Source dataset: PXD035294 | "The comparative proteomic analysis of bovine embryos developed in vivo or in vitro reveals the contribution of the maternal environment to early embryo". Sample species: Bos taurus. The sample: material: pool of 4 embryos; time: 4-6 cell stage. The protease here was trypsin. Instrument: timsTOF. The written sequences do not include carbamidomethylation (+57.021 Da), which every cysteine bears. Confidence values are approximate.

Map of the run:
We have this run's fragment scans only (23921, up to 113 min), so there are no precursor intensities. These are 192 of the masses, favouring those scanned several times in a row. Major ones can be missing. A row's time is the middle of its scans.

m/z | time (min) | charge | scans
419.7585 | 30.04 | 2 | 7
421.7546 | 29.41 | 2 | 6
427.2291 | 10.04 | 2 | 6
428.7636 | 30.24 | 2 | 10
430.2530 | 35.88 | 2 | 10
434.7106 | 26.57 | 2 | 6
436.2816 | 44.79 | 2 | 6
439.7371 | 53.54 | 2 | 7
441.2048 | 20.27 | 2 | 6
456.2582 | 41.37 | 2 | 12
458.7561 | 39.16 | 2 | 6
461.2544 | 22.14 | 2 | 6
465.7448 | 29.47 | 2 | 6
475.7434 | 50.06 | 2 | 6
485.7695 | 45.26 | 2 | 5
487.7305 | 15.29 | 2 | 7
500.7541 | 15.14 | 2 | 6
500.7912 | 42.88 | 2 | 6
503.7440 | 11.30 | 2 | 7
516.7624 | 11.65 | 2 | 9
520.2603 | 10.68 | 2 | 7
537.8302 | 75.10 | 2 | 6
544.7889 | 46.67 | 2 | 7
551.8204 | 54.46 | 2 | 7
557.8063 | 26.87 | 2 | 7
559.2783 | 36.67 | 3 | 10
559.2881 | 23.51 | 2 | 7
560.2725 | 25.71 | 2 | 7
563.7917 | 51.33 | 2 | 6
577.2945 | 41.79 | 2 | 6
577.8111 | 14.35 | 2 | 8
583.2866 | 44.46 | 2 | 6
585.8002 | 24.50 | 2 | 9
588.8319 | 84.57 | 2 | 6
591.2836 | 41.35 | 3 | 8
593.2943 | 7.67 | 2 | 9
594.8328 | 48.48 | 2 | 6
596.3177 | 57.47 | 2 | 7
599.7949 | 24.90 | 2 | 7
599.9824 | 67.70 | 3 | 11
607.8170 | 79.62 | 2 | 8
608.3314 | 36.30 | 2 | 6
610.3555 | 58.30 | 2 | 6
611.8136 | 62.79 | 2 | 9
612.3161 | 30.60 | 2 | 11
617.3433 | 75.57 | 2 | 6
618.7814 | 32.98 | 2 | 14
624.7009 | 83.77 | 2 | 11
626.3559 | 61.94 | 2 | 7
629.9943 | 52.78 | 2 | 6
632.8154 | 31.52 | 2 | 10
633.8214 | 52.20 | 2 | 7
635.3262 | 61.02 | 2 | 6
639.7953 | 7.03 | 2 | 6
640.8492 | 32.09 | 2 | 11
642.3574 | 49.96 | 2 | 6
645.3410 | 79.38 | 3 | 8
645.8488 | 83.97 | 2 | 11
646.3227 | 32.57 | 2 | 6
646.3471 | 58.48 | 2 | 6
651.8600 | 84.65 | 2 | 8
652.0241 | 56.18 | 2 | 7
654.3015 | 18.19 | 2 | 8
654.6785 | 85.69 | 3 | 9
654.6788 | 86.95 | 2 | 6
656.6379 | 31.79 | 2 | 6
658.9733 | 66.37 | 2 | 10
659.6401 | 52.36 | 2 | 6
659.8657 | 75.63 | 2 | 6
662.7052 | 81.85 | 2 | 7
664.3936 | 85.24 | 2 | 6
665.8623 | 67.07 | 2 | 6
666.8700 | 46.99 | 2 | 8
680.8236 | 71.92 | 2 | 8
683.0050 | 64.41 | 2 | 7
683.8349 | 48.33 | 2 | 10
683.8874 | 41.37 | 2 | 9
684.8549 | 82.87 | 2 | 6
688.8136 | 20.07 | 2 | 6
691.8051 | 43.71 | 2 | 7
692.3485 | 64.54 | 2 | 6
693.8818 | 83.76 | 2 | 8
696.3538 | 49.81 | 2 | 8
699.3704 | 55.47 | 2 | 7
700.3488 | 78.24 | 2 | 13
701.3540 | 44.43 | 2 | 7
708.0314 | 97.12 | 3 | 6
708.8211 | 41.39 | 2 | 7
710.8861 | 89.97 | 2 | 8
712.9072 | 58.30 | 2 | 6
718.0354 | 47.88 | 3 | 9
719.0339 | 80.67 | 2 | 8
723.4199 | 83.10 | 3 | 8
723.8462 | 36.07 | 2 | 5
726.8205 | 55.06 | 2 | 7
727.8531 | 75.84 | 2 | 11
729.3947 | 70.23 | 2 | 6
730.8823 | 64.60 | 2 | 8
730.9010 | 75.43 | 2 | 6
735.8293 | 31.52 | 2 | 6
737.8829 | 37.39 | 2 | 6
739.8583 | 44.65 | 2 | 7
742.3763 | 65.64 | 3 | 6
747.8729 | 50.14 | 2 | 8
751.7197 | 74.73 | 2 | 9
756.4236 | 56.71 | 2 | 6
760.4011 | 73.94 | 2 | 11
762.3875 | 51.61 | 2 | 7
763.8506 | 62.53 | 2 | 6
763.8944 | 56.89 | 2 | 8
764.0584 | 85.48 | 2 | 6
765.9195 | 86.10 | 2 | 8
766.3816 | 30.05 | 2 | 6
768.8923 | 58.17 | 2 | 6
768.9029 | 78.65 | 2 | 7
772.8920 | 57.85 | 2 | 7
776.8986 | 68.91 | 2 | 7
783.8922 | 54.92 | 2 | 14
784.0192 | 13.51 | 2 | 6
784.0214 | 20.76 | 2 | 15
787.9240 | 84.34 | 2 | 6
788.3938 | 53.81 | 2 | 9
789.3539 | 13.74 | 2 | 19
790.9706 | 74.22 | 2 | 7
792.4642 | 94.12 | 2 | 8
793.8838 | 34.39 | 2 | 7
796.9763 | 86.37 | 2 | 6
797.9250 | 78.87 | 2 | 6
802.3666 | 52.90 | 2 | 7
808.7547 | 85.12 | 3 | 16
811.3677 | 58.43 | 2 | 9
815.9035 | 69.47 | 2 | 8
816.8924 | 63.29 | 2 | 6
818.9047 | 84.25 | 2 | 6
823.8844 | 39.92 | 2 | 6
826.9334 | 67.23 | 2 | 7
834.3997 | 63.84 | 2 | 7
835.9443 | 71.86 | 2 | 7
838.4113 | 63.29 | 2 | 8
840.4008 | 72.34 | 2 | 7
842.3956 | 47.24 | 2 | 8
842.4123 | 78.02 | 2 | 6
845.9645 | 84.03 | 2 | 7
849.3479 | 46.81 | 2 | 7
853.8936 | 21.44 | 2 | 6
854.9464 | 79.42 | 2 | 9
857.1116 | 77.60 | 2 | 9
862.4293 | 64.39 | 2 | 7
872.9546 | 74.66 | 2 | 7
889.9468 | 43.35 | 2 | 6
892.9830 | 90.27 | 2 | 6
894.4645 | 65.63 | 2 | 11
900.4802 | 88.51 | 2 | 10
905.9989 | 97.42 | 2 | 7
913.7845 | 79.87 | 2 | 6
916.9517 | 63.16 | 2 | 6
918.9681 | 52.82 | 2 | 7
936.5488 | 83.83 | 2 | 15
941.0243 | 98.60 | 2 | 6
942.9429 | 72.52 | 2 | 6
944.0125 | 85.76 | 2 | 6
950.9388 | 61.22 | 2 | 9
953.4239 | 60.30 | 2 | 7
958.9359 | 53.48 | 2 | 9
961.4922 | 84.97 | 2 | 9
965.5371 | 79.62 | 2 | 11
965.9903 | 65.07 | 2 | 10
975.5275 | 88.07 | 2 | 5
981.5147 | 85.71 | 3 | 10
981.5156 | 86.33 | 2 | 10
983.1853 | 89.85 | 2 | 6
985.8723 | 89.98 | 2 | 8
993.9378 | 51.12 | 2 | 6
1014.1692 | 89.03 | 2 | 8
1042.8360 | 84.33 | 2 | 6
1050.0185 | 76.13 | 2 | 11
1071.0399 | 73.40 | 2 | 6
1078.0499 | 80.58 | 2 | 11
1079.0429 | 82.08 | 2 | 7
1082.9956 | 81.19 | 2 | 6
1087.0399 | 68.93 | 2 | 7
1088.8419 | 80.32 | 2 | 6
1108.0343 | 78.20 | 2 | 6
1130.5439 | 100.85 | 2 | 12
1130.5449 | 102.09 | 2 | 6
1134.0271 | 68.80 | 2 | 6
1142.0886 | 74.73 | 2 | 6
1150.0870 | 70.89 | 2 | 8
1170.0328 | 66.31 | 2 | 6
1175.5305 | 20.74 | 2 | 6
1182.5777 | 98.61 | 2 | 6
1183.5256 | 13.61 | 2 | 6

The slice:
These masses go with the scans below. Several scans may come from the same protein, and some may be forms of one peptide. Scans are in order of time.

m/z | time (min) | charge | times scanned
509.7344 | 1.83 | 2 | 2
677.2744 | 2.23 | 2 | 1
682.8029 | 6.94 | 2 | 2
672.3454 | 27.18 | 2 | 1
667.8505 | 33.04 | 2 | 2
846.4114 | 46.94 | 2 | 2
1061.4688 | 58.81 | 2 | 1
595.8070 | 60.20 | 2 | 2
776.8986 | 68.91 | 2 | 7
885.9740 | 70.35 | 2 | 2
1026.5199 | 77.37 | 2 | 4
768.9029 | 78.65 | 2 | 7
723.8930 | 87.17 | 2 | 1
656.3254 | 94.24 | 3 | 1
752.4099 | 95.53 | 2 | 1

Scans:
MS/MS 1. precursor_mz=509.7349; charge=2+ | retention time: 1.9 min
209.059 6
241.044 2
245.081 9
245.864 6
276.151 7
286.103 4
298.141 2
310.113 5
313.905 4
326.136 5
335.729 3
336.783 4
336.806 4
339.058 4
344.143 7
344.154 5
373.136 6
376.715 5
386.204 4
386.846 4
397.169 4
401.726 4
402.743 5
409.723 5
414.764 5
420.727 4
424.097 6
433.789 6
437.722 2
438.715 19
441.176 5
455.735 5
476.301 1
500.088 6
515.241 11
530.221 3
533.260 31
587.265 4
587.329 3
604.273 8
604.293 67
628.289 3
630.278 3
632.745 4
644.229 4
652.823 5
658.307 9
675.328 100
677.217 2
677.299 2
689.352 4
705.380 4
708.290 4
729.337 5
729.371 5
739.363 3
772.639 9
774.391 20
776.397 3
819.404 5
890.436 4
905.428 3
Matches:
- EDVAAEQEK	very high, 99%
Fragment assignments: 245.081 (b2); 276.151 (y2); 326.136 (b3-H2O); 344.143 (b3); 386.204 (y3-H2O); 397.169 (b4-H2O); 515.241 (y4-H2O); 533.260 (y4); 587.265 (y5-NH3); 604.293 (y5); 658.307 (y6-NH3); 675.328 (y6); 774.391 (y7)

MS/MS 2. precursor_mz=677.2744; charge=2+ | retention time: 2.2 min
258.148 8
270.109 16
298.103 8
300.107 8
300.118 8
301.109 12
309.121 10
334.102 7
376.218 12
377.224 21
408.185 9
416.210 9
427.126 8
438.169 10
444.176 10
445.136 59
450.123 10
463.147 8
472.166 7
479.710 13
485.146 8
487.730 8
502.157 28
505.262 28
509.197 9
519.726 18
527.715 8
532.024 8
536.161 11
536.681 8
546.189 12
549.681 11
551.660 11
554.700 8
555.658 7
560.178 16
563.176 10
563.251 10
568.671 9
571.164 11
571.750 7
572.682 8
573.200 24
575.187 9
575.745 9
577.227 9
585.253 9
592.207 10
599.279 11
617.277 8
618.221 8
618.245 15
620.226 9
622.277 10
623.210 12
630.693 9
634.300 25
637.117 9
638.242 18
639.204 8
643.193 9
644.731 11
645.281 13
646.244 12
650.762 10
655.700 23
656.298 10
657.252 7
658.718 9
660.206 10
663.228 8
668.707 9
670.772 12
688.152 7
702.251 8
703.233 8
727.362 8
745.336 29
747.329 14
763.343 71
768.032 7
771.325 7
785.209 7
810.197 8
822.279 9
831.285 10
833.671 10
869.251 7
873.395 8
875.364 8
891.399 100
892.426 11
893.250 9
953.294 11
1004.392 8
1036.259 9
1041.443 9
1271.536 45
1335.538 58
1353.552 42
Matches:
- EGEM[+15.9949]GAEEETQK	very high, 99%
Fragment assignments: 298.103 (b3-H2O); 334.102 (internal GEM[+15.9949]); 376.218 (y3); 445.136 (b4-H2O); 463.147 (b4); 502.157 (b5-H2O); 505.262 (y4); 519.726 (y9++); 573.200 (b6-H2O); 617.277 (y5-NH3); 634.300 (y5); 745.336 (y6-H2O); 763.343 (y6); 831.285 (b8-H2O); 873.395 (y8-H2O); 891.399 (y8)

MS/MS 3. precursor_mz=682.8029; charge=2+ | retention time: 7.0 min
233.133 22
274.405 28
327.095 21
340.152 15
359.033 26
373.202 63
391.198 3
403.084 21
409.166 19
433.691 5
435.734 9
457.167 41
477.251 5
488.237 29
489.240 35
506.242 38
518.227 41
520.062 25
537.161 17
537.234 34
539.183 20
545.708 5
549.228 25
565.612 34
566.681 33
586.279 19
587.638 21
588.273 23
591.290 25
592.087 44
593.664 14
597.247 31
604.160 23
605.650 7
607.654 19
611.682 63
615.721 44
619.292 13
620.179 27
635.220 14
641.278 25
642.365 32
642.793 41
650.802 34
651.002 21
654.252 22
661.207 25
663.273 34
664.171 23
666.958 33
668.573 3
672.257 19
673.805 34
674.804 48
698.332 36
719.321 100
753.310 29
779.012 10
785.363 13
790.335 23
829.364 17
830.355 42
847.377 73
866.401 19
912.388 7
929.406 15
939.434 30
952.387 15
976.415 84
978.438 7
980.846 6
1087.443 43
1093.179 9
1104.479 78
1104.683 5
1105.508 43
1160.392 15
Matches:
- M[+15.9949]LQEQGSSDPEK	very high, 99%
Fragment assignments: 233.133 (a2); 373.202 (y3); 488.237 (y4); 518.227 (b4); 650.802 (precursor-CH4SO++); 673.805 (precursor-H2O++); 719.321 (y7); 790.335 (b7); 829.364 (y8-H2O); 830.355 (y8-NH3); 847.377 (y8); 976.415 (y9); 1087.443 (y10-NH3); 1104.479 (y10)

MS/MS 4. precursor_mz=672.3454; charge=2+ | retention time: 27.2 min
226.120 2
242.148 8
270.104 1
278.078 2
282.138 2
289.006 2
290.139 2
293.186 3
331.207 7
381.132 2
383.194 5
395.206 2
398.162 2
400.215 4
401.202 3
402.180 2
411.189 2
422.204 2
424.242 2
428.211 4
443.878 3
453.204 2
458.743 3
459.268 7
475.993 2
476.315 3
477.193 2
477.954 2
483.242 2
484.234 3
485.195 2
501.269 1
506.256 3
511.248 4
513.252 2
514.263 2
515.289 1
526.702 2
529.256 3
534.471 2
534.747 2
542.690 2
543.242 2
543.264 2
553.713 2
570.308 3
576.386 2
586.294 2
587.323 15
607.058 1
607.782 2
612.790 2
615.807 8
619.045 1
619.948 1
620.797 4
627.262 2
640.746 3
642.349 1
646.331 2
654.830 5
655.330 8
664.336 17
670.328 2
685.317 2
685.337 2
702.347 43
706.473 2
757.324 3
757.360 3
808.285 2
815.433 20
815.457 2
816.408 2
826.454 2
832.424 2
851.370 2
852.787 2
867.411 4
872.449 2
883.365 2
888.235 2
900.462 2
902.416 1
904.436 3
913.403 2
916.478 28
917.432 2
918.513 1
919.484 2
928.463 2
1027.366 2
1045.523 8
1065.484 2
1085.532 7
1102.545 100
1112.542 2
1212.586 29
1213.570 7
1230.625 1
Matches:
- LQGETLDQQVGR	very high, 99%
Fragment assignments: 242.148 (b2); 282.138 (b3-NH3); 331.207 (y3); 400.215 (a4); 401.202 (internal GETL); 411.189 (b4-NH3); 428.211 (b4); 458.743 (y8++); 459.268 (y4); 511.248 (b5-H2O); 514.263 (y9-H2O++); 529.256 (b5); 543.264 (y10-NH3++); 570.308 (y5-NH3); 587.323 (y5); 615.807 (y11++); 642.349 (b6); 685.317 (y6-NH3); 702.347 (y6); 757.360 (b7); 815.433 (y7); 867.411 (b8-H2O); 916.478 (y8); 1045.523 (y9); 1085.532 (y10-NH3); 1102.545 (y10); 1112.542 (b10); 1212.586 (y11-H2O); 1213.570 (y11-NH3); 1230.625 (y11)

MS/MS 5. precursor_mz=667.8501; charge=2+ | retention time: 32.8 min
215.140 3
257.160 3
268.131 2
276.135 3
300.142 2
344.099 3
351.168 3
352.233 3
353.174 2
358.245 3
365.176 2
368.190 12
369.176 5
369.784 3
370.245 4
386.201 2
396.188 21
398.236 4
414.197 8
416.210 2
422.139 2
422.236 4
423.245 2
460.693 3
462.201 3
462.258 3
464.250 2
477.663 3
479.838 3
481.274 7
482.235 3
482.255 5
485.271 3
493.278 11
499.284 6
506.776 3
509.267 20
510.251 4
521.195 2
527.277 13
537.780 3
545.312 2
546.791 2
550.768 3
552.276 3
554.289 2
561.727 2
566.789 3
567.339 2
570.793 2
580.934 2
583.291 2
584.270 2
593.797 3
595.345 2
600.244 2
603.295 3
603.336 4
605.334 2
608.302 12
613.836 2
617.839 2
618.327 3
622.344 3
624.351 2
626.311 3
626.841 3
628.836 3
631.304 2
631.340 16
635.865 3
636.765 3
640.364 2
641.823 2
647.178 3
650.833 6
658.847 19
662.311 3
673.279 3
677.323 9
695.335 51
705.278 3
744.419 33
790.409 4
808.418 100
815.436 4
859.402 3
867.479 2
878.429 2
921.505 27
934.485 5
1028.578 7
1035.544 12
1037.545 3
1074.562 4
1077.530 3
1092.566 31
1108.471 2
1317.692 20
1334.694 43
Matches:
- EIGNIISDAM[+15.9949]KK	very high, 99%
Fragment assignments: 215.140 (a2); 276.135 (internal M[+15.9949]K); 358.245 (y3-CH4SO); 386.201 (a4); 396.188 (b4-H2O); 398.236 (internal IGNI); 414.197 (b4); 422.236 (y3); 462.201 (internal DAM[+15.9949]K); 493.278 (y4); 499.284 (a5); 509.267 (b5-H2O); 510.251 (b5-NH3); 527.277 (b5); 537.780 (y10-H2O++); 546.791 (y10++); 603.336 (y11++); 608.302 (y5); 622.344 (b6-H2O); 631.340 (y6-CH4SO); 640.364 (b6); 658.847 (precursor-H2O++); 677.323 (y6-H2O); 695.335 (y6); 744.419 (y7-CH4SO); 790.409 (y7-H2O); 808.418 (y7); 921.505 (y8); 1035.544 (y9); 1074.562 (y10-H2O); 1092.566 (y10); 1334.694 (precursor)

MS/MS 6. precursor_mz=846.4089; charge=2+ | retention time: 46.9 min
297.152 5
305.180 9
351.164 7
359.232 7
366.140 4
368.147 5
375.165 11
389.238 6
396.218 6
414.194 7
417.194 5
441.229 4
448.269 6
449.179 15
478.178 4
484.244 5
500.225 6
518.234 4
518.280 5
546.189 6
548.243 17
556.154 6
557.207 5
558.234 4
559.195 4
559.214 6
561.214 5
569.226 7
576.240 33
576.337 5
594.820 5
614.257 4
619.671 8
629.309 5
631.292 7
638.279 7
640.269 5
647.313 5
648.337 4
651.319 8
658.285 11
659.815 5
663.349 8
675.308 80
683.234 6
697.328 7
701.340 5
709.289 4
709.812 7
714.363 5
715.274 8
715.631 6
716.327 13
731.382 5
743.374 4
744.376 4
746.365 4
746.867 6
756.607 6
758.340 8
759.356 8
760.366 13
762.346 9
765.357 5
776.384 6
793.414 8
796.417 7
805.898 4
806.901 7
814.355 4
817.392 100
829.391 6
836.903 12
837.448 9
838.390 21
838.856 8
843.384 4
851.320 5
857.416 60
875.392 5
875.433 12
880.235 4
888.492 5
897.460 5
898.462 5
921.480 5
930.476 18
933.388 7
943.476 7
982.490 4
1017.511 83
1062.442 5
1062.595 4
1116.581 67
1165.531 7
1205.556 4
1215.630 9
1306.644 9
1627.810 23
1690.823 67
Matches:
- SGGM[+15.9949]QVVSLGPSCLQR	high, 90%
Fragment assignments: 375.165 (internal M[+15.9949]QV); 548.243 (a6); 558.234 (b6-H2O); 559.214 (b6-NH3); 576.240 (b6); 647.313 (a7); 658.285 (b7-NH3); 663.349 (y12-H2O++); 675.308 (b7); 760.366 (y6); 762.346 (b8); 817.392 (y7); 857.416 (b9-H2O); 875.433 (b9); 930.476 (y8); 1017.511 (y9); 1116.581 (y10); 1215.630 (y11)

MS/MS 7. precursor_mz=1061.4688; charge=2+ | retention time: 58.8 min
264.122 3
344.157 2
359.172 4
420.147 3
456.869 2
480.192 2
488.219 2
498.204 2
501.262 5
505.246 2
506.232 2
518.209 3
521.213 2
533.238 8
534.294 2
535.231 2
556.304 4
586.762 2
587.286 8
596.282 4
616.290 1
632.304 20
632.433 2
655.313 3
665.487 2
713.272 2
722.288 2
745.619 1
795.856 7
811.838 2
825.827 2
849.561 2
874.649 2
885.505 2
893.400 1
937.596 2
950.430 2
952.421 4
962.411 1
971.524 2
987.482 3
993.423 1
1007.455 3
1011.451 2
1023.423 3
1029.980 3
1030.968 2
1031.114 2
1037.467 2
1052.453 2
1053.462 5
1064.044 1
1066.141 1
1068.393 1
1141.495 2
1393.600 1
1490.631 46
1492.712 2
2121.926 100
Matches:
- SSNMLVPYDYSSVM[+15.9949]HYGR	high, 90%
Fragment assignments: 359.172 (internal NML); 420.147 (b4); 533.238 (b5); 632.304 (b6); 713.272 (internal PYDYSS); 952.421 (y8); 1007.455 (b9); 1052.453 (precursor-H2O++); 1393.600 (y11); 1490.631 (y12); 2121.926 (precursor)

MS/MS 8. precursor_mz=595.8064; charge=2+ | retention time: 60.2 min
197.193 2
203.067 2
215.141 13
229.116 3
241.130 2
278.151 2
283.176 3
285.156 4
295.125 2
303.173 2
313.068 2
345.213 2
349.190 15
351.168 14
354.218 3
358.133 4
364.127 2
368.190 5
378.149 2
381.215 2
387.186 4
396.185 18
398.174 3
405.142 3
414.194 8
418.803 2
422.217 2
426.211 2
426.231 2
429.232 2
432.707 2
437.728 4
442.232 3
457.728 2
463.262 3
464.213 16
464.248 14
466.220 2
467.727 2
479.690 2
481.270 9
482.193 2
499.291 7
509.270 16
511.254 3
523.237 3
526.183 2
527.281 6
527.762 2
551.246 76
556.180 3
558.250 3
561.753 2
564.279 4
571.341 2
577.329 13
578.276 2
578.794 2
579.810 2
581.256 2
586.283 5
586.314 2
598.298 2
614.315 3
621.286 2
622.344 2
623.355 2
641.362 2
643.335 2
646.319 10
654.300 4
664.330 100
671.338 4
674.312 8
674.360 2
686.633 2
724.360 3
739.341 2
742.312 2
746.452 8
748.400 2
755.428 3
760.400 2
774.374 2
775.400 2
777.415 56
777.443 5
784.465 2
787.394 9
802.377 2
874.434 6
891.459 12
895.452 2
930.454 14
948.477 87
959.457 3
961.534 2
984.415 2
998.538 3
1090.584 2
Against scan 5, this peptide measures about 144.09 Da lighter. The peaks in common include scan 5's b4 and b5. Shifted by that mass: scan 5's y3 to 278.151 (y2 here), y4 to 349.190 (y3 here), y5 to 464.213 (y4 here), y6 to 551.246 (y5 here), y7 to 664.330 (y6 here).
Matches:
- EIGNIISDAMK	very high, 99%
Fragment assignments: 203.067 (internal SD); 215.141 (a2); 278.151 (y2); 285.156 (internal IGN); 349.190 (y3); 387.186 (internal ISDA); 396.185 (b4-H2O); 405.142 (internal SDAM); 414.194 (b4); 429.232 (internal IISD); 464.213 (y4); 466.220 (y9-NH3++); 509.270 (b5-H2O); 527.281 (b5); 551.246 (y5); 622.344 (b6-H2O); 646.319 (y6-H2O); 664.330 (y6); 760.400 (y7-NH3); 777.415 (y7); 874.434 (y8-NH3); 891.459 (y8); 895.452 (b9-H2O); 930.454 (y9-H2O); 948.477 (y9)

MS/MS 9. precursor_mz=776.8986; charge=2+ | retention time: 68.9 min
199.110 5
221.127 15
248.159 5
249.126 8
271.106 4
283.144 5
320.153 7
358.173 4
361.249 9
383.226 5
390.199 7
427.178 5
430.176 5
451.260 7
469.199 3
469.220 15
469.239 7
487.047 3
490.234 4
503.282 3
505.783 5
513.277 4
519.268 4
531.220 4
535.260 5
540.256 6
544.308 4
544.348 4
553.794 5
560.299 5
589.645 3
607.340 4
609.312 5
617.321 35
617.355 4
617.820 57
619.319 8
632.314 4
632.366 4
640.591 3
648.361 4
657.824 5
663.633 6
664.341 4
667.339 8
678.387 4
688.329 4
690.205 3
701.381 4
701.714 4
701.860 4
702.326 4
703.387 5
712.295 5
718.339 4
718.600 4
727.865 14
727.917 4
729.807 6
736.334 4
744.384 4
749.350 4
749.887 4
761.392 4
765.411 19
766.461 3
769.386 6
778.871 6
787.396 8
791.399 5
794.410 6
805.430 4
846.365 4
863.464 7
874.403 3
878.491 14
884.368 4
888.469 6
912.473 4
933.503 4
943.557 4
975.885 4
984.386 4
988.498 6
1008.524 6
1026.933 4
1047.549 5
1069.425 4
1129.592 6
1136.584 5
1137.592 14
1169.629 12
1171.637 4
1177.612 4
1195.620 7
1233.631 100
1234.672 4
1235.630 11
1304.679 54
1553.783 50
Matches:
- TFAPEEISAM[+15.9949]VLTK	very high, 99%
Fragment assignments: 221.127 (a2); 248.159 (y2); 249.126 (b2); 361.249 (y3); 427.178 (internal APEE); 607.340 (y5); 617.321 (y11++); 678.387 (y6); 765.411 (y7); 878.491 (y8); 1136.584 (y10); 1233.631 (y11); 1304.679 (y12)

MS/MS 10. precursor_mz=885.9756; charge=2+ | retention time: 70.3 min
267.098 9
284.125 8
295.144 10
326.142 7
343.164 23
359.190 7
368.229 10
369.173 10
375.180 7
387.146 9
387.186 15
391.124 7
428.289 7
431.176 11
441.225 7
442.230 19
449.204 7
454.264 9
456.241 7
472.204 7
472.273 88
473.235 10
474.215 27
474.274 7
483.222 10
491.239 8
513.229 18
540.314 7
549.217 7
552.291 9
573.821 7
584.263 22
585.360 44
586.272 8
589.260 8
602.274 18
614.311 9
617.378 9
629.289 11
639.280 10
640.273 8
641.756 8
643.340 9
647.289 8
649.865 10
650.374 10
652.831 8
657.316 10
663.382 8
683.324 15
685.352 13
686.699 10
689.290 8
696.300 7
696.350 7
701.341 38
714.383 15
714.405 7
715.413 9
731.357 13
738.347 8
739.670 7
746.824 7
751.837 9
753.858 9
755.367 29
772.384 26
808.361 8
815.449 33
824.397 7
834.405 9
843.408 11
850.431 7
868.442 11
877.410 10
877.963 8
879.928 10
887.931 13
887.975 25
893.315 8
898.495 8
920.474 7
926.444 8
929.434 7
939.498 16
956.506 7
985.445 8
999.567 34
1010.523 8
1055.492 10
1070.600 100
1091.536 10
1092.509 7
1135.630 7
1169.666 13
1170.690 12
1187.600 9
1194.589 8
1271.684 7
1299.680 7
Matches:
- ATVDSQVAIATELPLDK	very high, 99%
Fragment assignments: 359.190 (a4); 369.173 (b4-H2O); 387.186 (b4); 454.264 (y4-H2O); 472.273 (y4); 474.215 (b5); 584.263 (b6-H2O); 585.360 (y5); 602.274 (b6); 683.324 (b7-H2O); 701.341 (b7); 714.405 (y6); 755.367 (b8-NH3); 772.384 (b8); 815.449 (y7); 868.442 (b9-NH3); 956.506 (b10); 999.567 (y9); 1070.600 (y10); 1169.666 (y11); 1271.684 (a13); 1299.680 (b13)

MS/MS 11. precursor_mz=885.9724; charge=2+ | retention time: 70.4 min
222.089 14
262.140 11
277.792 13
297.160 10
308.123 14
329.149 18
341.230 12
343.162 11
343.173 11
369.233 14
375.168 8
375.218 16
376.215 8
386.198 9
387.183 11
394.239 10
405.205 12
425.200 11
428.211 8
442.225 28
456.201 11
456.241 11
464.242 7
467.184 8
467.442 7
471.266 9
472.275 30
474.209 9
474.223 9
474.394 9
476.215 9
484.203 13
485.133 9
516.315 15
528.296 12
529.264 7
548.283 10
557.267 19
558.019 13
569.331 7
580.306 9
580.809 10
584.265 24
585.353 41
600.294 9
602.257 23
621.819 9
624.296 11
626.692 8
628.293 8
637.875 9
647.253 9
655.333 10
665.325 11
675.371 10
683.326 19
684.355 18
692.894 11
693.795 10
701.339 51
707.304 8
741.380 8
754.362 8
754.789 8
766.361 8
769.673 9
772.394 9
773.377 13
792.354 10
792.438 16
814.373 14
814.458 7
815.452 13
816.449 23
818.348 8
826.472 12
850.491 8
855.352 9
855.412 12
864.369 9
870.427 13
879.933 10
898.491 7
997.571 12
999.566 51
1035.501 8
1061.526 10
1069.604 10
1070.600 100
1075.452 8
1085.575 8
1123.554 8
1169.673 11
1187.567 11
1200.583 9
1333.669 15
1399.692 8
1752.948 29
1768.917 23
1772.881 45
The same precursor as scan 10 and at about the same time. Recurring here: that scan's b7, b8, y4, y5, y7, y9, y10 and y11.
Matches:
- ATVDSQVAIATELPLDK	very high, 99%
Fragment assignments: 262.140 (y2); 375.218 (y3); 387.183 (b4); 456.201 (b5-H2O); 472.275 (y4); 474.223 (b5); 584.265 (b6-H2O); 585.353 (y5); 683.326 (b7-H2O); 692.894 (y13++); 701.339 (b7); 754.362 (b8-H2O); 772.394 (b8); 815.452 (y7); 999.566 (y9); 1070.600 (y10); 1169.673 (y11)

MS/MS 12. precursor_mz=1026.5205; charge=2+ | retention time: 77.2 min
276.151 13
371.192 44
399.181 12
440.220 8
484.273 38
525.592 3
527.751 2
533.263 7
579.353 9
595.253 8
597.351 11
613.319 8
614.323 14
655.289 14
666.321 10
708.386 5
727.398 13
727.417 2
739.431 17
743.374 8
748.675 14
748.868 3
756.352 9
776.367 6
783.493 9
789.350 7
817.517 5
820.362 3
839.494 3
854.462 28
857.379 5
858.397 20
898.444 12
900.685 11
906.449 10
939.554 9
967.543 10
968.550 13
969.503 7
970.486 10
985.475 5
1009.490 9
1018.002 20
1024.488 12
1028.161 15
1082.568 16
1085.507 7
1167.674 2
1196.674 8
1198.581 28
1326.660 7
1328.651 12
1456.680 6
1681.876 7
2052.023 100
Matches:
- IQEIIEQLDITTSEYEK	very high, 99%
Fragment assignments: 276.151 (y2); 371.192 (b3); 484.273 (b4); 579.353 (b5-H2O); 597.351 (b5); 655.289 (y5); 708.386 (b6-H2O); 756.352 (y6); 776.367 (y13-NH3++); 854.462 (b7); 857.379 (y7); 939.554 (a8); 967.543 (b8); 970.486 (y8); 1018.002 (precursor-NH3++); 1082.568 (b9); 1085.507 (y9); 1198.581 (y10); 1326.660 (y11); 1681.876 (y14); 2052.023 (precursor)

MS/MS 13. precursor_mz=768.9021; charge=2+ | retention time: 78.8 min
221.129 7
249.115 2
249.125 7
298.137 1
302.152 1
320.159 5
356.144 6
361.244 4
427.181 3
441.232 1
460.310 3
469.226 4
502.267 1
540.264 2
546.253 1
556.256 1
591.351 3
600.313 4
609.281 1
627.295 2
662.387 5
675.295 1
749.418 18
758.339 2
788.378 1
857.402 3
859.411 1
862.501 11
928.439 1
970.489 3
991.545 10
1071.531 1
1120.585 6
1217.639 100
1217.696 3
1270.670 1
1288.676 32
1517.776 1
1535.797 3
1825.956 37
Compared with scan 9, the neutral mass is about 15.99 Da lighter. Shared peaks include scan 9's b2 and y3. Moved by the same mass: that scan's y5 to 591.351, y6 to 662.387, y7 to 749.418, y8 to 862.501, y10 to 1120.585.
Matches:
- TFAPEEISAMVLTK	very high, 99%
Fragment assignments: 221.129 (a2); 249.125 (b2); 298.137 (internal APE); 302.152 (b3-H2O); 320.159 (b3); 356.144 (internal PEE); 361.244 (y3); 427.181 (internal APEE); 460.310 (y4); 469.226 (internal PEEI); 546.253 (b5); 556.256 (internal PEEIS); 591.351 (y5); 600.313 (y11-H2O++); 627.295 (internal PEEISA); 662.387 (y6); 675.295 (b6); 749.418 (y7); 788.378 (b7); 857.402 (b8-H2O); 862.501 (y8); 928.439 (b9-H2O); 991.545 (y9); 1120.585 (y10); 1217.639 (y11); 1270.670 (y12-H2O); 1288.676 (y12)

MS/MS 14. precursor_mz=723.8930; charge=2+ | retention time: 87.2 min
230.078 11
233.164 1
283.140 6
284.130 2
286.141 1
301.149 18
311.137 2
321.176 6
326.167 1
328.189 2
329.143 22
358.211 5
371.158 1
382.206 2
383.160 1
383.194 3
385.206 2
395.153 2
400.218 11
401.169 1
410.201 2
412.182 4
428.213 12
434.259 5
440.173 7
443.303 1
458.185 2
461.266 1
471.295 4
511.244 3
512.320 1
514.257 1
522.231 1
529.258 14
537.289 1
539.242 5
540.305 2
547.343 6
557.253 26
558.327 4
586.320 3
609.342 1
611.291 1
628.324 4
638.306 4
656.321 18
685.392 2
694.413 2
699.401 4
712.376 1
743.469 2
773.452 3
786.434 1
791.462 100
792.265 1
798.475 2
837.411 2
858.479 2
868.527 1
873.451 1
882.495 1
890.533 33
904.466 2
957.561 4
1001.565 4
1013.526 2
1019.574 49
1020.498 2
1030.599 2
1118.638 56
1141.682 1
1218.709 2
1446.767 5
Matches:
- N[+0.9840]GGVVEVPFLLSSK	very high, 98%
Fragment assignments: 230.078 (b3); 301.149 (a4); 311.137 (b4-H2O); 321.176 (y3); 326.167 (internal EVP); 329.143 (b4); 358.211 (internal PFL); 385.206 (internal GVVE); 400.218 (a5); 410.201 (b5-H2O); 428.213 (b5); 434.259 (y4); 471.295 (internal PFLL); 529.258 (a6); 539.242 (b6-H2O); 547.343 (y5); 557.253 (b6); 558.327 (internal PFLLS); 628.324 (a7); 638.306 (b7-H2O); 656.321 (b7); 694.413 (y6); 773.452 (y7-H2O); 791.462 (y7); 890.533 (y8); 1001.565 (y9-H2O); 1013.526 (b10); 1019.574 (y9); 1118.638 (y10)

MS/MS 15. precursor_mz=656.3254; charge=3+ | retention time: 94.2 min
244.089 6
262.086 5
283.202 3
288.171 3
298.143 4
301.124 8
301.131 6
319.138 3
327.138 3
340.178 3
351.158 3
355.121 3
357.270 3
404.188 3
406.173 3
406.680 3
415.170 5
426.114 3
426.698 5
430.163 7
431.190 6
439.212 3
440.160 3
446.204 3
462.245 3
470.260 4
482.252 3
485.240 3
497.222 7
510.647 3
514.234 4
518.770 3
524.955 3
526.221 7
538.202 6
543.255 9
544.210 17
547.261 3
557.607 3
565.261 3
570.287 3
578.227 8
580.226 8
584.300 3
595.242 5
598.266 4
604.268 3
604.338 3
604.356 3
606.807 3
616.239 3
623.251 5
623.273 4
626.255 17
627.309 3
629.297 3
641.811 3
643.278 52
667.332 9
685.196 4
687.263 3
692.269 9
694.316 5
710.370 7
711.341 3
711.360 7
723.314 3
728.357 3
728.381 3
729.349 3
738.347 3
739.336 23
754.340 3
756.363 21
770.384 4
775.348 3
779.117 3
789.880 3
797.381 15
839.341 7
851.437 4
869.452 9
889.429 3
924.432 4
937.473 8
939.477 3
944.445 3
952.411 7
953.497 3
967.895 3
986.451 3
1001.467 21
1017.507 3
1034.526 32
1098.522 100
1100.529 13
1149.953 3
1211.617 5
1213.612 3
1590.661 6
Matches:
- VNWNEILPGFEM[+15.9949]NFIK	high, 90%
Fragment assignments: 244.089 (internal NE); 262.086 (internal M[+15.9949]N); 415.170 (internal NWN); 431.190 (internal PGFE); 470.260 (internal NEIL); 514.234 (b4); 543.255 (internal WNEI); 544.210 (internal NWNE); 578.227 (internal PGFEM[+15.9949]); 604.338 (y5-CH4SO); 626.255 (b5-NH3); 643.278 (b5); 692.269 (internal PGFEM[+15.9949]N); 738.347 (b6-H2O); 739.336 (b6-NH3); 756.363 (b6); 797.381 (y6); 851.437 (b7-H2O); 869.452 (b7); 937.473 (y8-CH4SO); 944.445 (y7); 1001.467 (y8); 1034.526 (y9-CH4SO); 1098.522 (y9); 1211.617 (y10)

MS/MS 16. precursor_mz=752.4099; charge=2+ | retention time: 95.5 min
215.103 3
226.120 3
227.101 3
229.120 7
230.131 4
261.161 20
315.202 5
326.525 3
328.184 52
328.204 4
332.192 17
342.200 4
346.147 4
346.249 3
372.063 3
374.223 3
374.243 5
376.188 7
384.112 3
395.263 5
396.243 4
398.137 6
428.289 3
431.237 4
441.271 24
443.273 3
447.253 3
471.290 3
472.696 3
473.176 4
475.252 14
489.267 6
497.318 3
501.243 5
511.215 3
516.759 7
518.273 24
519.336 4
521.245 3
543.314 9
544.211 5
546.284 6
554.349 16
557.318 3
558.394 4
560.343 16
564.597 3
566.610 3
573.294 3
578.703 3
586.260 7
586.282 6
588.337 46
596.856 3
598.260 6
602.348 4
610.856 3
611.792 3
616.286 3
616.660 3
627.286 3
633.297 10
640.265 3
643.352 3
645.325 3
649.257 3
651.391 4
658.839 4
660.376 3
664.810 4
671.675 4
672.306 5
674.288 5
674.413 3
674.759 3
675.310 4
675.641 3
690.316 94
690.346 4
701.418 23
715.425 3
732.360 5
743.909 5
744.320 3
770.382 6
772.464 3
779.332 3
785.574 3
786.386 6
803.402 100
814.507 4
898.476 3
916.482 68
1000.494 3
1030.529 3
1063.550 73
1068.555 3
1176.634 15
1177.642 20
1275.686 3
Matches:
- IDVLFIIGDWNAK	very high, 99%
Fragment assignments: 215.103 (internal DV); 229.120 (b2); 261.161 (internal LF); 328.184 (b3); 332.192 (y3); 374.243 (internal LFI); 441.271 (b4); 473.176 (internal GDWN); 475.252 (internal DVLF); 501.243 (y4-NH3); 518.273 (y4); 560.343 (a5); 588.337 (b5); 633.297 (y5); 672.306 (y6-H2O); 690.316 (y6); 701.418 (b6); 743.909 (precursor-NH3++); 786.386 (y7-NH3); 803.402 (y7); 814.507 (b7); 898.476 (y8-H2O); 916.482 (y8); 1063.550 (y9); 1176.634 (y10); 1177.642 (y10 iso1); 1275.686 (y11)

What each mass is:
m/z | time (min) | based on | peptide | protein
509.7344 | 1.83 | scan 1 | EDVAAEQEK | BCNT2
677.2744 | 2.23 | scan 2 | EGEM[+15.9949]GAEEETQK | BCNT2
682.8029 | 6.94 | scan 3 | M[+15.9949]LQEQGSSDPEK | TOMM34
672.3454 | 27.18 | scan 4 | LQGETLDQQVGR | NPC1
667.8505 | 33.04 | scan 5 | EIGNIISDAM[+15.9949]KK | HSPD1
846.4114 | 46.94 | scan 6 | SGGM[+15.9949]QVVSLGPSCLQR | ASTL
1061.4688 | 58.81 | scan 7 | SSNMLVPYDYSSVM[+15.9949]HYGR | ASTL
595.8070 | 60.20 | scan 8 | EIGNIISDAMK | HSPD1
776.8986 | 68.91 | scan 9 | TFAPEEISAM[+15.9949]VLTK | HSPA5
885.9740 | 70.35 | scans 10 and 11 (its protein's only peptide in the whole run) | ATVDSQVAIATELPLDK | WDCP (rests on one peptide)
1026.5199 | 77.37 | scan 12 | IQEIIEQLDITTSEYEK | HSPD1
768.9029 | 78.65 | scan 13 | TFAPEEISAMVLTK | HSPA5
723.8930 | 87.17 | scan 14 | N[+0.9840]GGVVEVPFLLSSK | ASTL
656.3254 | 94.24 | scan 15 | VNWNEILPGFEM[+15.9949]NFIK | ASTL
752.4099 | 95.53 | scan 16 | IDVLFIIGDWNAK | BCNT2

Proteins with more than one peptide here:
- Scans 1, 2 and 16: 3 peptides of Bucentaur-2 (BCNT2, A0AAF7AHM4). These scans cover residues 36-47, 90-98 and 376-388 of its 680 residues.
- Scans 5, 8 and 12: 3 peptides of 60 kDa heat shock protein, mitochondrial (HSPD1, P31081). These scans cover residues 181-192 and 371-387 of its 573 residues.
- Scans 6, 7, 14 and 15: 4 peptides of Metalloendopeptidase (ASTL, A0AAA9SZV8). These scans cover residues 97-110, 159-174, 204-219 and 222-239 of its 326 residues.